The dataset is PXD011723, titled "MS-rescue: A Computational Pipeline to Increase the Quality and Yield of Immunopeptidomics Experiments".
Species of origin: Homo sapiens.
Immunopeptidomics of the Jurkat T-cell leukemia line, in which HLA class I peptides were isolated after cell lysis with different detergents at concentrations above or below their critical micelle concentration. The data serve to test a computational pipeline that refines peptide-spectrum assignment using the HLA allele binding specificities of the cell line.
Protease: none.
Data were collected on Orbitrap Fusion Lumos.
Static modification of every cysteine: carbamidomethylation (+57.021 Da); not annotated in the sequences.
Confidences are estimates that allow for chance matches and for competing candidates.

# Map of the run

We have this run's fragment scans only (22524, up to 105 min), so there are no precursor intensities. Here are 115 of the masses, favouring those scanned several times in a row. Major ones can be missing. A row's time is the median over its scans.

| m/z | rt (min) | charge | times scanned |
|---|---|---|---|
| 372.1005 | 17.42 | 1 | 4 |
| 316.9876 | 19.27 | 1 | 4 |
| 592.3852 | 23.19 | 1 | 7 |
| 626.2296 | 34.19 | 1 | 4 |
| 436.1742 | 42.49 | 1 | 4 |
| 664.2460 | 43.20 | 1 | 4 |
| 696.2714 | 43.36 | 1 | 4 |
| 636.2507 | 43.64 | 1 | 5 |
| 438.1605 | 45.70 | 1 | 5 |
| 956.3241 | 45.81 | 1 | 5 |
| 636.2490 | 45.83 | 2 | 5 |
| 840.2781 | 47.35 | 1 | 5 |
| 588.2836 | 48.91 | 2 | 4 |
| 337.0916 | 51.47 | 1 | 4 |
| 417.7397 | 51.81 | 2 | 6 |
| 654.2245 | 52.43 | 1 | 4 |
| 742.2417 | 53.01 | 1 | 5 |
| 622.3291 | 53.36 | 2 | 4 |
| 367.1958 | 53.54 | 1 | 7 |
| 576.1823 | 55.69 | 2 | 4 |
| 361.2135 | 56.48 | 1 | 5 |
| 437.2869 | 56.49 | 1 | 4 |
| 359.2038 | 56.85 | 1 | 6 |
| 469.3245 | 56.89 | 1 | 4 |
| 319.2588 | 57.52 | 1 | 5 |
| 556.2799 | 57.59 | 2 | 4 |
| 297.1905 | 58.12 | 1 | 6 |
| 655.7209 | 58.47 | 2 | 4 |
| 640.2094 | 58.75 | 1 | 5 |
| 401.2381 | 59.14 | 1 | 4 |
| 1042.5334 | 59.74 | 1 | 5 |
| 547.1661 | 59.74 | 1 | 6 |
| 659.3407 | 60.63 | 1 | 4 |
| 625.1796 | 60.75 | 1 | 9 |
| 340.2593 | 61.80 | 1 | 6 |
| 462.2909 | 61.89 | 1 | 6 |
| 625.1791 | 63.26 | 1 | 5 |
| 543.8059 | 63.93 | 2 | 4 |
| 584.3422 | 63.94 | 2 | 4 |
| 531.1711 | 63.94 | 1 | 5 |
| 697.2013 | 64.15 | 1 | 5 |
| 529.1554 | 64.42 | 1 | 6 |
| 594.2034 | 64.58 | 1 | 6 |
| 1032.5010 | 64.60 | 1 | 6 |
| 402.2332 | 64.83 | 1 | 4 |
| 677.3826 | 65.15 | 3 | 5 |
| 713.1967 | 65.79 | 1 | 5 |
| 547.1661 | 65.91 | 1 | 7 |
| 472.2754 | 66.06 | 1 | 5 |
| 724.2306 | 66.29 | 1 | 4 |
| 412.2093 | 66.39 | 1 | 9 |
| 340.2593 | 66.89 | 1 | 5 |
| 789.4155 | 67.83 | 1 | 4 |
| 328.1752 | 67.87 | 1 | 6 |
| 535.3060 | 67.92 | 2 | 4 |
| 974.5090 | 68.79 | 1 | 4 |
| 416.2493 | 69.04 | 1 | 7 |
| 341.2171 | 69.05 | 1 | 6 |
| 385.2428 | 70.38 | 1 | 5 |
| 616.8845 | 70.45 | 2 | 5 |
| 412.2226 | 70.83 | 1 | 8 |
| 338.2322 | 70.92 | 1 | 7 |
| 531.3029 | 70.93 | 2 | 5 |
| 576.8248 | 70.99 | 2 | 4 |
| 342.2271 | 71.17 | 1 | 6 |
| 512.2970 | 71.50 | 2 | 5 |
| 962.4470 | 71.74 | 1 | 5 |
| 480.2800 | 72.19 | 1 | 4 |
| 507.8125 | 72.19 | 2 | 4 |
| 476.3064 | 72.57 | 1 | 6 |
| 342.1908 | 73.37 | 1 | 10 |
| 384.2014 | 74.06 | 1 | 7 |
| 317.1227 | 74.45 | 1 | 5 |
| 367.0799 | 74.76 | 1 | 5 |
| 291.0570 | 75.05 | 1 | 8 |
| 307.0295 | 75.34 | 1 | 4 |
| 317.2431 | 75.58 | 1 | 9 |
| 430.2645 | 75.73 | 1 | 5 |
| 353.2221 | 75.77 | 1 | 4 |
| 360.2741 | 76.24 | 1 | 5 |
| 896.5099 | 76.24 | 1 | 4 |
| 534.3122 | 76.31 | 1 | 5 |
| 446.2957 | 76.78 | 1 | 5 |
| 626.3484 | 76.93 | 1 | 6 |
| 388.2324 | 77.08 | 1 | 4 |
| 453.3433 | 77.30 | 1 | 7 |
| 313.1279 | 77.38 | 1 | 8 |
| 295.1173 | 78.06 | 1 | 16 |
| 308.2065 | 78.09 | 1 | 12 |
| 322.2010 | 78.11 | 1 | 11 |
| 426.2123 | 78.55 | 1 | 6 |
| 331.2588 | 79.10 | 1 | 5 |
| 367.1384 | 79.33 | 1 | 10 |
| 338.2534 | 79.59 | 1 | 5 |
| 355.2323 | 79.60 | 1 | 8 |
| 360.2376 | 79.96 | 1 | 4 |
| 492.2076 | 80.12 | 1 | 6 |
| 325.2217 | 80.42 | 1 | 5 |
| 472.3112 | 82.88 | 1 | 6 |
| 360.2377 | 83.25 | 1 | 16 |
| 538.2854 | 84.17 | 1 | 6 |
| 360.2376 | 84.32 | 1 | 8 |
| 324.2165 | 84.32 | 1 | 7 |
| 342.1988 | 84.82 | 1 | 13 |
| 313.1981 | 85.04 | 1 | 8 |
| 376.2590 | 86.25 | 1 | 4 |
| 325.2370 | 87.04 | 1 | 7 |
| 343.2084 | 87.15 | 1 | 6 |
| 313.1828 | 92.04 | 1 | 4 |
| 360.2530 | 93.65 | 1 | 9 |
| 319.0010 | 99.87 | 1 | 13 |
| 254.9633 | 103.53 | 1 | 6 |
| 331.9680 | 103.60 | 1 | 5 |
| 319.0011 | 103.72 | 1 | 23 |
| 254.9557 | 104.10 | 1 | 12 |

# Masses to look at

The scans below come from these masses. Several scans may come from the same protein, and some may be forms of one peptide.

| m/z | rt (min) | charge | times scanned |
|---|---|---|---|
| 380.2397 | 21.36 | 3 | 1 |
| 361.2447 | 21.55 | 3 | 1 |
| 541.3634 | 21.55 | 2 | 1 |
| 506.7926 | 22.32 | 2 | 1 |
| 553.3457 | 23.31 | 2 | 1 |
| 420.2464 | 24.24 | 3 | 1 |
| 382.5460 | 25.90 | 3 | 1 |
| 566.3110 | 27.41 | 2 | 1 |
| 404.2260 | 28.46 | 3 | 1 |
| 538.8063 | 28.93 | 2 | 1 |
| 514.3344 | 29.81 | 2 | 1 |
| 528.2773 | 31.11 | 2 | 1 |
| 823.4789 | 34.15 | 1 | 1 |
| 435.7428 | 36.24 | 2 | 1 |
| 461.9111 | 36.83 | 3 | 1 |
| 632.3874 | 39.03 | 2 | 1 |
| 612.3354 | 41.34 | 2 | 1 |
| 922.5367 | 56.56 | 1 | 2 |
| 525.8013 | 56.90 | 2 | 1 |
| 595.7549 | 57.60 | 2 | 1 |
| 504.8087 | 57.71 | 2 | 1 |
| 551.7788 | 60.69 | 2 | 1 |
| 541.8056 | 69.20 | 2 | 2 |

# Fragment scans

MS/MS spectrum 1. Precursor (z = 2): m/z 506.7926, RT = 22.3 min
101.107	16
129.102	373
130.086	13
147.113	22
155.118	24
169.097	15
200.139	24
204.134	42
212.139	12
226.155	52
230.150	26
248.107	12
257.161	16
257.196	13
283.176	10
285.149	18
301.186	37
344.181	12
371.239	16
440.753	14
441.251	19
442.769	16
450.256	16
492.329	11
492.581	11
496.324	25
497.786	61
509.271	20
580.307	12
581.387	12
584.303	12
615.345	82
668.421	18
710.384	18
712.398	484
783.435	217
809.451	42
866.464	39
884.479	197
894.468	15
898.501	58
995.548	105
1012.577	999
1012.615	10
Fragment annotation:
mz,ion
1012.577,p
712.398,y8
129.102,y1-H2O
783.435,y9
884.479,y10
615.345,y7
497.786,p-H2O++
809.451,b9
204.134,y2
866.464,b10
301.186,b3
230.150,b2
147.113,y1
509.271,PPGSAV internal
710.384,b8
101.107,a1
169.097,AP internal
130.086,y1-NH3
212.139,b2-H2O
283.176,b3-H2O
Peptide matches:
1) KTAPPGSAVGK (0.99)
Protein: Death-inducer obliterator 1 (DIDO1, Q9BTC0)

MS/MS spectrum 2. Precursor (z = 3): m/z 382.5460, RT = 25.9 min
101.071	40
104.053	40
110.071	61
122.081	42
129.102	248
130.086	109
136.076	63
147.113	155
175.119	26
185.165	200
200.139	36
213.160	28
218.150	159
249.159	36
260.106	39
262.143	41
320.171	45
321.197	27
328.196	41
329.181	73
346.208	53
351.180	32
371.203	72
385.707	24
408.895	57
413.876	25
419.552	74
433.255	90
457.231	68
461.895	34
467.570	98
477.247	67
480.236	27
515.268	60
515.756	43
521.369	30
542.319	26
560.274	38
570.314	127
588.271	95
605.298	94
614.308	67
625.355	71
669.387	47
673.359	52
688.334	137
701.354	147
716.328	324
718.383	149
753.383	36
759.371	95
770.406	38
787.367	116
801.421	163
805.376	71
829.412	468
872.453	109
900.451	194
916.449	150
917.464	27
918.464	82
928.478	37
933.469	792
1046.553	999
Fragment annotation:
mz,ion
1046.553,y8
933.469,y7
129.102,y1-H2O
185.165,a2
218.150,y2
147.113,y1
916.449,y7-NH3
570.314,LYRH internal
130.086,y1-NH3
588.271,YRHM internal
433.255,LYR internal
329.181,y3-NH3
457.231,YRH internal
477.247,y4
614.308,y5
136.076,immonium Y
110.071,immonium H
515.268,y8-NH3++
346.208,y3
669.387,b5
320.171,YR internal
328.196,y3-H2O
101.071,immonium Q
104.053,immonium M
260.106,MQ internal
770.406,y6
928.478,b7
200.139,y2-H2O
753.383,y6-NH3
213.160,b2
385.707,y6++
Peptide matches:
1) VLYRHMQAK (0.99)
Protein: SWI/SNF-related matrix-associated actin-dependent regulator of chromatin subfamily A member 4 (SMARCA4, P51532)

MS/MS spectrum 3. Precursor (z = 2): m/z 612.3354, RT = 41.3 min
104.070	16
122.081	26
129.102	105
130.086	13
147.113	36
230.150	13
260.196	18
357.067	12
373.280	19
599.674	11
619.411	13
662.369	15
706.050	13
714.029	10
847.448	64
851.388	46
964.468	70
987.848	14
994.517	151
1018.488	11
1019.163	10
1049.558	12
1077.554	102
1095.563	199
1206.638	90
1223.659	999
Fragment annotation:
mz,ion
1223.659,p
1095.563,y10
129.102,y1-H2O
1077.554,b10
964.468,b9
851.388,b8
147.113,y1
373.280,y3
260.196,y2
662.369,y6
130.086,y1-NH3
1049.558,a10
Peptide matches:
1) KAFSQSSDLIK (0.95)
Protein: Zinc finger protein 768 (ZNF768, Q9H5H4)

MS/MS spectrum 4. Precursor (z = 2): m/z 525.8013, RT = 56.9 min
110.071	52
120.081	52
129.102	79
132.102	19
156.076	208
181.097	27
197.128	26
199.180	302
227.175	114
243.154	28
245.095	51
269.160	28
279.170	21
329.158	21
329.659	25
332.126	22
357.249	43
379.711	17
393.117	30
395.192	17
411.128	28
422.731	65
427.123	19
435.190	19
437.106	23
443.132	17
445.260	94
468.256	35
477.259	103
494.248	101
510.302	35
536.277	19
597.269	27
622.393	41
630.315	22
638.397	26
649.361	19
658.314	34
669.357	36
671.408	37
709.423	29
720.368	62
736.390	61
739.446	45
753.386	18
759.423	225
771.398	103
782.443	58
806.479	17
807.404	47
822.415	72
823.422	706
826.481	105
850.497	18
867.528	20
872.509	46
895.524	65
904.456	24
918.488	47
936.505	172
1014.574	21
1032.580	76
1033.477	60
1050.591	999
Fragment annotation:
mz,ion
1050.591,p
156.076,y1
826.481,y7
895.524,b8
782.443,b7
110.071,immonium H
739.446,y6
669.357,b6
510.302,y4
269.160,y2
638.397,y5
197.128,a2
867.528,a8
395.192,b4-H2O
Peptide matches:
1) [-17.0265]-QISTKQLLH (0.90)
Protein: Protocadherin Fat 1 (FAT1, Q14517)

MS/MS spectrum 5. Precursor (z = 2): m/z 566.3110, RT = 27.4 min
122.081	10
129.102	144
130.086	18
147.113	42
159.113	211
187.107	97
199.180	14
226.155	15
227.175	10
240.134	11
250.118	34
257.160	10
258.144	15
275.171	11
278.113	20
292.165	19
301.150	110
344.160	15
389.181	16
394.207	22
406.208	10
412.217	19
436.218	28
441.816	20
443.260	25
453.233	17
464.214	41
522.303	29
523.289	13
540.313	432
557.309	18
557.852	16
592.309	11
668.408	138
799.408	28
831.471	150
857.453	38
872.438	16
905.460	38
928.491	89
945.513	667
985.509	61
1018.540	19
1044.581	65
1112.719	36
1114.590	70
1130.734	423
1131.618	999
Fragment annotation:
mz,ion
1131.618,p
945.513,y8
540.313,y5
159.113,a2
831.471,y7
129.102,y1-H2O
668.408,y6
301.150,b3
187.107,b2
928.491,y8-NH3
1044.581,y9
985.509,b9
147.113,y1
464.214,b4
857.453,b8
250.118,NY-CO internal
436.218,a4
443.260,y4
394.207,PPAQ internal
278.113,NY internal
292.165,YK internal
130.086,y1-NH3
557.309,p-H2O++
258.144,y2-NH3
226.155,KP internal
523.289,y5-NH3
592.309,b5
275.171,y2
406.208,NYK internal
257.160,y2-H2O
Peptide matches:
1) SVNYKPPAQK (0.99)
Protein: Rho GDP-dissociation inhibitor 1 (ARHGDIA, P52565)

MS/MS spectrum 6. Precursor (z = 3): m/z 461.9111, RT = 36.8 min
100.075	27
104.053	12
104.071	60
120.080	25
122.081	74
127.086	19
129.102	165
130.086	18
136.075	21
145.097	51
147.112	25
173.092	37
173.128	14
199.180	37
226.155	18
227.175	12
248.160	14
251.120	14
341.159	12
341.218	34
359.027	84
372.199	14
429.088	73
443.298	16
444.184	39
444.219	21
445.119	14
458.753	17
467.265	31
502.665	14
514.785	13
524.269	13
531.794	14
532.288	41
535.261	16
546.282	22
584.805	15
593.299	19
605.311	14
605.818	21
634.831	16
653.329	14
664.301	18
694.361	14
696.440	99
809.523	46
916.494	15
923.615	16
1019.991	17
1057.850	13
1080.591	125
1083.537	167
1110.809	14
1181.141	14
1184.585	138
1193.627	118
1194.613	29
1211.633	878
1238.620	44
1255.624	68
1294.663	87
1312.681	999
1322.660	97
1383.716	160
Fragment annotation:
mz,ion
1312.681,y10
1211.633,y9
129.102,y1-H2O
1383.716,p
1080.591,y8
1193.627,y9-H2O
1294.663,y10-H2O
145.097,a2
532.288,y8-NH3++
173.092,b2
467.265,y7++
1194.613,y9-NH3
147.112,y1
120.080,immonium F
130.086,y1-NH3
458.753,y7-NH3++
916.494,y7-NH3
248.160,y2
531.794,y8-H2O++
524.269,y4
104.053,immonium M
Peptide matches:
1) ATMFPRREFTK (0.99)
Protein: UBX domain-containing protein 4 (UBXN4, Q92575)

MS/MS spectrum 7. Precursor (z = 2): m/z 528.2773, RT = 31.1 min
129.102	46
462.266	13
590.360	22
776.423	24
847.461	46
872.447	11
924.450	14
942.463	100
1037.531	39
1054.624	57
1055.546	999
Fragment annotation:
mz,ion
1055.546,p
847.461,y8
776.423,y7
590.360,y5
924.450,b9
462.266,y4
Peptide matches:
1) [-17.0265]-QPAGEKRSSL (0.90)
Protein: Dynein axonemal assembly factor 9 (DNAAF9, Q5TEA3)

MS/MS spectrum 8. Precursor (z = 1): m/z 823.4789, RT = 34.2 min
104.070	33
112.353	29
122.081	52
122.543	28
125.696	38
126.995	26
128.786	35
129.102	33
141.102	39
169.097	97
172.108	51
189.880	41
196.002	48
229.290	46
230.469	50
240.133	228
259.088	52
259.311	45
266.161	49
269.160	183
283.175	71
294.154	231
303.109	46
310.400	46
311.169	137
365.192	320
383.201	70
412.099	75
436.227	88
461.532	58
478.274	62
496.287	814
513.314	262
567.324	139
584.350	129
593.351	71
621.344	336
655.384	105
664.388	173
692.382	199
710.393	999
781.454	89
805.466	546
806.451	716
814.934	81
Fragment annotation:
mz,ion
496.287,y5-NH3
806.451,p-NH3
805.466,p-H2O
621.344,b7
513.314,y5
240.133,b3
692.382,b8
664.388,a8
567.324,y6-NH3
311.169,b4
584.350,y6
655.384,y7
169.097,b2
593.351,a7
283.175,a4
141.102,a2
Peptide matches:
1) APAAPGRAL (0.80)
2) APAAPGARL (0.20)
Protein: T-cell acute lymphocytic leukemia protein 1 (TAL1, P17542), if the peptide is right

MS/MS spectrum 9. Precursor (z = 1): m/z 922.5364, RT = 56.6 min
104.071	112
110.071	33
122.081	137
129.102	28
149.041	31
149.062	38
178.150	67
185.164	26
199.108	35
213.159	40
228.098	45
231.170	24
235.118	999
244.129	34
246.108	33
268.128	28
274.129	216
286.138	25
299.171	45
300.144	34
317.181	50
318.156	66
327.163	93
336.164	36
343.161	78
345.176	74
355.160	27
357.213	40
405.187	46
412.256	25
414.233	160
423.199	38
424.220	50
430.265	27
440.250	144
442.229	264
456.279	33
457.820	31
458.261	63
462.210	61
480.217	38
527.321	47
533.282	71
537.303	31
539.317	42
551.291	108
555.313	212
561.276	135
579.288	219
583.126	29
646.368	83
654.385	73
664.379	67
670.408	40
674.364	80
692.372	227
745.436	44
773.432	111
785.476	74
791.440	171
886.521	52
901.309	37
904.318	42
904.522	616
Fragment annotation:
mz,ion
235.118,b2
904.522,p-H2O
442.229,PTSGV internal
692.372,b7
579.288,b6
555.313,PTSGVI internal
791.440,b8
561.276,b6-H2O
773.432,b8-H2O
551.291,a6
674.364,b7-H2O
343.161,PTSG internal
345.176,TSGV internal
785.476,y8
664.379,a7
462.210,b5-H2O
405.187,b4-H2O
228.098,TSG-H2O internal
670.408,y7-H2O
357.213,SGVI internal
213.159,y2-H2O
480.217,b5
423.199,b4
336.164,b3
199.108,PT internal
244.129,SGV internal
246.108,TSG internal
110.071,immonium H
268.128,PTS-H2O internal
286.138,PTS internal
231.170,y2
Peptide matches:
1) HPTSGVIVL (0.99)
Protein: Protocadherin Fat 1 (FAT1, Q14517)

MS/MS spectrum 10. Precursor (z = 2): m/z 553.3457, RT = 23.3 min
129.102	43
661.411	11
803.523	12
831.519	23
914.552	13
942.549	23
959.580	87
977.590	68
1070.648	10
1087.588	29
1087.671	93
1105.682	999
Fragment annotation:
mz,ion
1105.682,p
959.580,b8
129.102,y1-H2O
831.519,b7
942.549,b8-NH3
803.523,a7
661.411,b5
Peptide matches:
1) RTKFKGLQK (0.90)
2) KTFRKAINK (0.05)
Protein: Zinc finger and SCAN domain-containing protein 29 (ZSCAN29, Q8IWY8)

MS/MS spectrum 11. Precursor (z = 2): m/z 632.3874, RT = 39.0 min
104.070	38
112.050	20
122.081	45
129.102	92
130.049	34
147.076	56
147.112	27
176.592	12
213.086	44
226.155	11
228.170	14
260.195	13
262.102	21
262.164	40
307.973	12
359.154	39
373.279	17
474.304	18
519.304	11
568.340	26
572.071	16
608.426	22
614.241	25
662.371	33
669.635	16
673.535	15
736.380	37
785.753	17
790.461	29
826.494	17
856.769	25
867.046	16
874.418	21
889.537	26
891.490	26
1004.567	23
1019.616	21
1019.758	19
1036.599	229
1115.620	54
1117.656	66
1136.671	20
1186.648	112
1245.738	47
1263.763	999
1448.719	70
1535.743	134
Fragment annotation:
mz,ion
1263.763,p
1036.599,y9
129.102,y1-H2O
1117.656,b10
662.371,y6
790.461,y7
147.112,y1
891.490,b8
568.340,y10++
889.537,y8
1004.567,b9
474.304,b4
373.279,y3
228.170,b2
260.195,y2
Peptide matches:
1) KVFVKSSDLLK (0.99)
Protein: Zinc finger protein 324A (ZNF324, O75467) (or a close relative)

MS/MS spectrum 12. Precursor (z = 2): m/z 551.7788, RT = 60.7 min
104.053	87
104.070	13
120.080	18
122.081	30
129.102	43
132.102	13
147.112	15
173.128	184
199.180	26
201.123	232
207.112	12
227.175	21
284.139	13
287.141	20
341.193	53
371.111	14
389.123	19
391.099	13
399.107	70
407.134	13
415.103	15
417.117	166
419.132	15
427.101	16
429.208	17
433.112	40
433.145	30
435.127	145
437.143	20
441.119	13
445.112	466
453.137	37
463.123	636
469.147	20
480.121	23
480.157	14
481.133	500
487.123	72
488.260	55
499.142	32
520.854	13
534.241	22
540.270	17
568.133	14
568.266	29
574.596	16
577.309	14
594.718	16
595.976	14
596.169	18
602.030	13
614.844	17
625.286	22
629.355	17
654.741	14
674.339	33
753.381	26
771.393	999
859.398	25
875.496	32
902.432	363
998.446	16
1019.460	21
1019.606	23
Fragment annotation:
mz,ion
771.393,y6
902.432,y7
201.123,b2
173.128,a2
104.053,immonium M
488.260,y4
341.193,y3
129.102,y1-H2O
674.339,y5
568.266,PWFH internal
625.286,PWFHG internal
120.080,immonium F
147.112,y1
284.139,PW internal
Peptide matches:
1) SLMPWFHGK (0.99)
Protein: Megakaryocyte-associated tyrosine-protein kinase (MATK, P42679) (or a close relative)

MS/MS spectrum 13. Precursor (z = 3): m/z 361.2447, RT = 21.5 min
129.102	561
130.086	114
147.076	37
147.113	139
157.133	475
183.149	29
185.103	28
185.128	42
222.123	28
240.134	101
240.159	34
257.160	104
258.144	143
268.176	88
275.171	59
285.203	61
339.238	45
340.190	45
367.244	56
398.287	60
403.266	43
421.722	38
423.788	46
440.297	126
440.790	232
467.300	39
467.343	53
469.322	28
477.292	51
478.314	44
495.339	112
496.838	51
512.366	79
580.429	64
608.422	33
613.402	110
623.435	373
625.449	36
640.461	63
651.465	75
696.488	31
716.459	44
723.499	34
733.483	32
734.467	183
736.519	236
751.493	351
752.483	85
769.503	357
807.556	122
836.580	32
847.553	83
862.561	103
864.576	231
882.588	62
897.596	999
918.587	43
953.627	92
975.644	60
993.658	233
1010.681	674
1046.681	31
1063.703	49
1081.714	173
Fragment annotation:
mz,ion
897.596,y7
1010.681,y8
129.102,y1-H2O
157.133,a2
769.503,y6
993.658,y8-NH3
440.790,y7-NH3++
1081.714,p
258.144,y2-NH3
147.113,y1
807.556,b7
130.086,y1-NH3
495.339,LKRP internal
613.402,y5
257.160,y2-H2O
752.483,y6-NH3
285.203,KR internal
398.287,LKR internal
275.171,y2
367.244,RPI internal
339.238,PIK internal
403.266,y3
918.587,b8-NH3
185.128,b2
467.300,PIKQ internal
469.322,b4
Peptide matches:
1) ALKRPIKQK (0.99)
Protein: SWI/SNF-related matrix-associated actin-dependent regulator of chromatin subfamily D member 1 (SMARCD1, Q96GM5)

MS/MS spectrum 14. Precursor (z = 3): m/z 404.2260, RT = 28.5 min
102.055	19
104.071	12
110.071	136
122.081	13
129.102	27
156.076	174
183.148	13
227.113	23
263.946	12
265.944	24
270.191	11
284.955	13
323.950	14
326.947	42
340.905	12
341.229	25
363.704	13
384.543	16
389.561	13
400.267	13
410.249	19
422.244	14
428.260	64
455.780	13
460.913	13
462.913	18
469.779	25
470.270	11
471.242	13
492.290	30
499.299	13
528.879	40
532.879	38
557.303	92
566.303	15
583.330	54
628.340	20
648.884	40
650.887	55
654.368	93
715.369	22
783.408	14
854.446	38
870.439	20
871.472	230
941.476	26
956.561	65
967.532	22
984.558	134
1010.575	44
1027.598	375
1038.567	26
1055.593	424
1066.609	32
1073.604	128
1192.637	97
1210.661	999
Fragment annotation:
mz,ion
1210.661,p
1055.593,b10
1027.598,a10
871.472,b8
156.076,y1
110.071,immonium H
984.558,b9
654.368,y6
557.303,b5
956.561,a9
428.260,b4
583.330,y5
854.446,b8-NH3
1038.567,b10-NH3
941.476,y9
341.229,b3
227.113,y2
715.369,b7
967.532,b9-NH3
628.340,b6
870.439,y8
410.249,b4-H2O
102.055,immonium E
566.303,y5-NH3
783.408,y7
400.267,a4
471.242,y9++
270.191,b2
Peptide matches:
1) RIASEASRLAH (0.99)
Protein: Histone H2B type 1-L (H2BC13, Q99880) (or a close relative)

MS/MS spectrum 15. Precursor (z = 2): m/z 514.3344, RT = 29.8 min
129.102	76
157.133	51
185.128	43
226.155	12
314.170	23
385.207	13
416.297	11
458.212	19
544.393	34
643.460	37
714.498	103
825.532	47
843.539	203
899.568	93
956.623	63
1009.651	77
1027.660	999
Fragment annotation:
mz,ion
1027.660,p
843.539,y7
714.498,y6
129.102,y1-H2O
956.623,y8
157.133,a2
825.532,y7-H2O
185.128,b2
643.460,y5
544.393,y4
314.170,b3
385.207,b4
416.297,y3
Peptide matches:
1) ALEAVKRLK (0.99)
Protein: Structural maintenance of chromosomes protein 2 (SMC2, O95347)

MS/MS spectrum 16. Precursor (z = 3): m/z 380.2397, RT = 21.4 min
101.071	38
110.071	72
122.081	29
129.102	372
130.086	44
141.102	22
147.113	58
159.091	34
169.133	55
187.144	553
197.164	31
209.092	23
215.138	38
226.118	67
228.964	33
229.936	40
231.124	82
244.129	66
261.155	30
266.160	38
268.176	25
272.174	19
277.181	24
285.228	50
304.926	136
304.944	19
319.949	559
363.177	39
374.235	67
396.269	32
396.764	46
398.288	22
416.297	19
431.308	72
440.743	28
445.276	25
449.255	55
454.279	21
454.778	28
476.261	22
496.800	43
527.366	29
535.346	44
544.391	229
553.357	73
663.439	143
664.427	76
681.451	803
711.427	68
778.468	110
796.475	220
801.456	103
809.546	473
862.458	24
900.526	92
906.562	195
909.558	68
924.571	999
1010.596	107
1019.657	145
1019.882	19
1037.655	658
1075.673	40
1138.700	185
Fragment annotation:
mz,ion
924.571,y7
681.451,y5
1037.655,y8
187.144,a2
809.546,y6
129.102,y1-H2O
544.391,y4
906.562,y7-H2O
1138.700,p
664.427,y5-NH3
431.308,y3
110.071,immonium H
374.235,p-H2O+++
244.129,DK internal
147.113,y1
396.764,y6-NH3++
130.086,y1-NH3
535.346,KHLR internal
496.800,b8++
266.160,KH internal
215.138,b2
527.366,y4-NH3
398.288,LRK internal
454.279,y7-NH3++
Peptide matches:
1) TLDKHLRKK (0.99)
Protein: V(D)J recombination-activating protein 1 (RAG1, P15918)

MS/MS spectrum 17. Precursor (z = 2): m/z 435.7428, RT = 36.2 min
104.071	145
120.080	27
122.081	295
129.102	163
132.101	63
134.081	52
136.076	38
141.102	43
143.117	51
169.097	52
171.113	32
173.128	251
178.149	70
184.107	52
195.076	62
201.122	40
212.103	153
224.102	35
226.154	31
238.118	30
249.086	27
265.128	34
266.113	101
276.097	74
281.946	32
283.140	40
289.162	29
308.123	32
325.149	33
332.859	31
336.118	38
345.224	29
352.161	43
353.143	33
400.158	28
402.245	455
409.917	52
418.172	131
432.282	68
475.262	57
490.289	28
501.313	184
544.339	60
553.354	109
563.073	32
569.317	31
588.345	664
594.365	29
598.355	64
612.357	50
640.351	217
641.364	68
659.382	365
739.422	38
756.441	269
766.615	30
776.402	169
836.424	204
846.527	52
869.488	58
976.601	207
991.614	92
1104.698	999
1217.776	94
Fragment annotation:
mz,ion
588.345,y6
402.245,y4
659.382,y7
756.441,y8
501.313,y5
212.103,b2
266.113,b3-NH3
132.101,y1
195.076,b2-NH3
184.107,a2
352.161,b4-H2O
283.140,b3
265.128,b3-H2O
353.143,b4-NH3
345.224,y3
Peptide matches:
1) NPASVGGRL (0.99)
Protein: Lysine-specific demethylase 4A (KDM4A, O75164)

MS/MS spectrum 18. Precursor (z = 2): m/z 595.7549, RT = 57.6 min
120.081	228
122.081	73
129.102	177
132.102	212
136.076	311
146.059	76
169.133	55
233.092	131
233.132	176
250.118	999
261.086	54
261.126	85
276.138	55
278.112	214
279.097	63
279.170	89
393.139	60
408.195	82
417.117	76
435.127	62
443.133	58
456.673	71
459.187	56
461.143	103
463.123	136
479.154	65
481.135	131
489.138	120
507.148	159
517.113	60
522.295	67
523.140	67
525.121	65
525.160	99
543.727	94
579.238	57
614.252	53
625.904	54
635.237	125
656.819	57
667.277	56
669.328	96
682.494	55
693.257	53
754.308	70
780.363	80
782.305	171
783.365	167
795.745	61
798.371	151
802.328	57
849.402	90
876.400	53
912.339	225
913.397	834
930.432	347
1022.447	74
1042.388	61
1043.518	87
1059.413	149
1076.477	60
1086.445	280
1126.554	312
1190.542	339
Fragment annotation:
mz,ion
250.118,a2
913.397,y7
136.076,immonium Y
120.081,immonium F
912.339,b7
278.112,b2
132.102,y1
798.371,y6
1059.413,b8
669.328,y5
849.402,y7-CH4SO
279.170,y2
780.363,y6-H2O
456.673,b7++
522.295,y4
279.097,YD internal
1042.388,b8-NH3
1076.477,y8
393.139,b3
276.138,M[+15.9949]K internal
261.086,b2-NH3
Peptide matches:
1) NYDEM[+15.9949]KDFI (0.75)
2) NYDEM[+15.9949]KDFL (0.20)
Protein: AF4/FMR2 family member 3 (AFF3, P51826) (or a close relative)

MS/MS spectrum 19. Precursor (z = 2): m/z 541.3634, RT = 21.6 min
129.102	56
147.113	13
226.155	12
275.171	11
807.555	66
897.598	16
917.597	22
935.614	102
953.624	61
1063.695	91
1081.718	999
The same neutral mass as scan 13, in a different charge state and at about the same time. The peaks in common include scan 13's b7, y1, y2 and y7.
Fragment annotation:
mz,ion
1081.718,p
935.614,b8
807.555,b7
129.102,y1-H2O
917.597,b8-H2O
897.598,y7
147.113,y1
275.171,y2
Peptide matches:
1) ALKRPIKQK (0.90)
Protein: SWI/SNF-related matrix-associated actin-dependent regulator of chromatin subfamily D member 1 (SMARCD1, Q96GM5)

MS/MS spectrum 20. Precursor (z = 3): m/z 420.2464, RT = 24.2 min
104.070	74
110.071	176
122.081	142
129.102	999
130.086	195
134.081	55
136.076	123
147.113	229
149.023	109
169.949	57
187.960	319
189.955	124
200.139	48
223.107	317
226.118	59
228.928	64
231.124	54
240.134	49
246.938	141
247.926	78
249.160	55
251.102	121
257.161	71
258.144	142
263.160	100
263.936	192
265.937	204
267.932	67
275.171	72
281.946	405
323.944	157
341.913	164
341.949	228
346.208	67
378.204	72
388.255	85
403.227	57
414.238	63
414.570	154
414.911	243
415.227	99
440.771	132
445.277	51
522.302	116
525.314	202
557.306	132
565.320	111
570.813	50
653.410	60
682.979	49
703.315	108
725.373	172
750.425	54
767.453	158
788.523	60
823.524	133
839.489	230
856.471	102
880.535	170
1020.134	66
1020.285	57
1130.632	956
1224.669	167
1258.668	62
Fragment annotation:
mz,ion
129.102,y1-H2O
1130.632,y9
147.113,y1
525.314,y4
130.086,y1-NH3
110.071,immonium H
880.535,y7
767.453,y6
414.570,p-NH3+++
258.144,y2-NH3
440.771,y7++
557.306,y9-NH3++
136.076,immonium Y
522.302,y8++
263.160,y4++
388.255,y3
275.171,y2
257.161,y2-H2O
653.410,y5
750.425,y6-NH3
Peptide matches:
1) KSYLNKHIQK (0.99)
Protein: POZ-, AT hook-, and zinc finger-containing protein 1 (PATZ1, Q9HBE1)

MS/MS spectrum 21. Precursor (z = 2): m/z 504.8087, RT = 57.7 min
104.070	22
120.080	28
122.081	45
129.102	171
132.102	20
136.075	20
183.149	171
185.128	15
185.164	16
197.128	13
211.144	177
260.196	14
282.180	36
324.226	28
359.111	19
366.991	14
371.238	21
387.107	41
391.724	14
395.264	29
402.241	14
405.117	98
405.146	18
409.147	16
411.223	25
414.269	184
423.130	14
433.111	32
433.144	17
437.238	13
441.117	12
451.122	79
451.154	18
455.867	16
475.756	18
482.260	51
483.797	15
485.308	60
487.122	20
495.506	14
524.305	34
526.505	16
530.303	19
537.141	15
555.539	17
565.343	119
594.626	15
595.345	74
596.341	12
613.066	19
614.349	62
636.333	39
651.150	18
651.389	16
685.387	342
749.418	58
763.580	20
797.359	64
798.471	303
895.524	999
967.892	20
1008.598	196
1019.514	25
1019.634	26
Fragment annotation:
mz,ion
895.524,y9
685.387,y7
798.471,y8
414.269,y4
211.144,b2
183.149,a2
595.345,b6
614.349,y6
485.308,y5
749.418,b8
482.260,PIAEA internal
282.180,PIA internal
524.305,b5
395.264,b4
324.226,b3
411.223,PIAE internal
132.102,y1
185.128,IA internal
260.196,y2
596.341,y6-H2O
Peptide matches:
1) LPIAEAPGKL (0.99)
Protein: Protein transport protein Sec24C (SEC24C, P53992)

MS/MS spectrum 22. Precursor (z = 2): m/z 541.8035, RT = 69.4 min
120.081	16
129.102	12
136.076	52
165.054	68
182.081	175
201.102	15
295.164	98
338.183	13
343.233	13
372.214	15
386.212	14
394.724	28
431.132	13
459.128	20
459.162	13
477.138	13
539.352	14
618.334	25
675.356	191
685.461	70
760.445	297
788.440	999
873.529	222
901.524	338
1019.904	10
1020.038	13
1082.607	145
Fragment annotation:
mz,ion
788.440,b7
901.524,b8
760.445,a7
873.529,a8
675.356,b6
182.081,y1
295.164,y2
136.076,immonium Y
394.724,b7++
618.334,b5
120.081,immonium F
386.212,b7-NH3++
338.183,b6++
Peptide matches:
1) FRNSLGLIY (0.90)
Protein: Myotubularin-related protein 5 (SBF1, O95248)

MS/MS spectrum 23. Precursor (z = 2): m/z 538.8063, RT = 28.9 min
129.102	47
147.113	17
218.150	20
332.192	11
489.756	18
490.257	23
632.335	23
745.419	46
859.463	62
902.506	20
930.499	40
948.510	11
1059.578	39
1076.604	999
Fragment annotation:
mz,ion
1076.604,p
859.463,b8
129.102,y1-H2O
745.419,b7
930.499,b9
632.335,b6
902.506,a9
218.150,y2
147.113,y1
332.192,y3
Peptide matches:
1) STRSSILNAK (0.90)
Protein: MORC family CW-type zinc finger protein 3 (MORC3, Q14149)

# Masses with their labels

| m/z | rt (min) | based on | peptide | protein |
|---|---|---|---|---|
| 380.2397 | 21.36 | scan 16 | TLDKHLRKK | RAG1 |
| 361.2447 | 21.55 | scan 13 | ALKRPIKQK | SMARCD1 |
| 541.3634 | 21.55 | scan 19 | ALKRPIKQK | SMARCD1 |
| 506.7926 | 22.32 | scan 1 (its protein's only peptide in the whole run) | KTAPPGSAVGK | DIDO1 (rests on one peptide) |
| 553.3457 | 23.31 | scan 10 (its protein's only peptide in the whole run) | RTKFKGLQK | ZSCAN29 (rests on one peptide) |
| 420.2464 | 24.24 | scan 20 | KSYLNKHIQK | PATZ1 |
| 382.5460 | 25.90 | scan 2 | VLYRHMQAK | SMARCA4 |
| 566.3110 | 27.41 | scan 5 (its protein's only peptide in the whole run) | SVNYKPPAQK | ARHGDIA (rests on one peptide) |
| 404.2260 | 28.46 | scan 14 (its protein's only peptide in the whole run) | RIASEASRLAH | H2BC13 (or a close relative) (rests on one peptide) |
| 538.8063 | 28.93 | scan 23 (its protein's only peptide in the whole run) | STRSSILNAK | MORC3 (rests on one peptide) |
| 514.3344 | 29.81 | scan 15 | ALEAVKRLK | SMC2 |
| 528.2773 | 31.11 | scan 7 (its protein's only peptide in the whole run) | [-17.0265]-QPAGEKRSSL | DNAAF9 (rests on one peptide) |
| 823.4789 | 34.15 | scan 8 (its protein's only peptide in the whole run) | APAAPGRAL (uncertain) | TAL1, if the peptide is right (rests on one peptide) |
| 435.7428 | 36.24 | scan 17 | NPASVGGRL | KDM4A |
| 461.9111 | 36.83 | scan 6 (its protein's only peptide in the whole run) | ATMFPRREFTK | UBXN4 (rests on one peptide) |
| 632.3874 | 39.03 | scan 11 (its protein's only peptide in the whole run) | KVFVKSSDLLK | ZNF324 (or a close relative) (rests on one peptide) |
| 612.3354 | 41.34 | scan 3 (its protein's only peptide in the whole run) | KAFSQSSDLIK | ZNF768 (rests on one peptide) |
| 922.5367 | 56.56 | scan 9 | HPTSGVIVL | FAT1 |
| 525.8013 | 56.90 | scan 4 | [-17.0265]-QISTKQLLH | FAT1 |
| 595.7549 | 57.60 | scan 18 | NYDEM[+15.9949]KDFI (I or L uncertain) | AFF3 (or a close relative) |
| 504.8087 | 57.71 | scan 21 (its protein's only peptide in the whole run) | LPIAEAPGKL | SEC24C (rests on one peptide) |
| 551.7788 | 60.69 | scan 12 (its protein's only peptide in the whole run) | SLMPWFHGK | MATK (or a close relative) (rests on one peptide) |
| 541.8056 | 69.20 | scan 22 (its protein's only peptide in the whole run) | FRNSLGLIY | SBF1 (rests on one peptide) |

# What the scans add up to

- Scans 4 and 9: 2 peptides of Protocadherin Fat 1 (FAT1, Q14517). These scans cover residues 198-206 and 3705-3713 of its 4588 residues.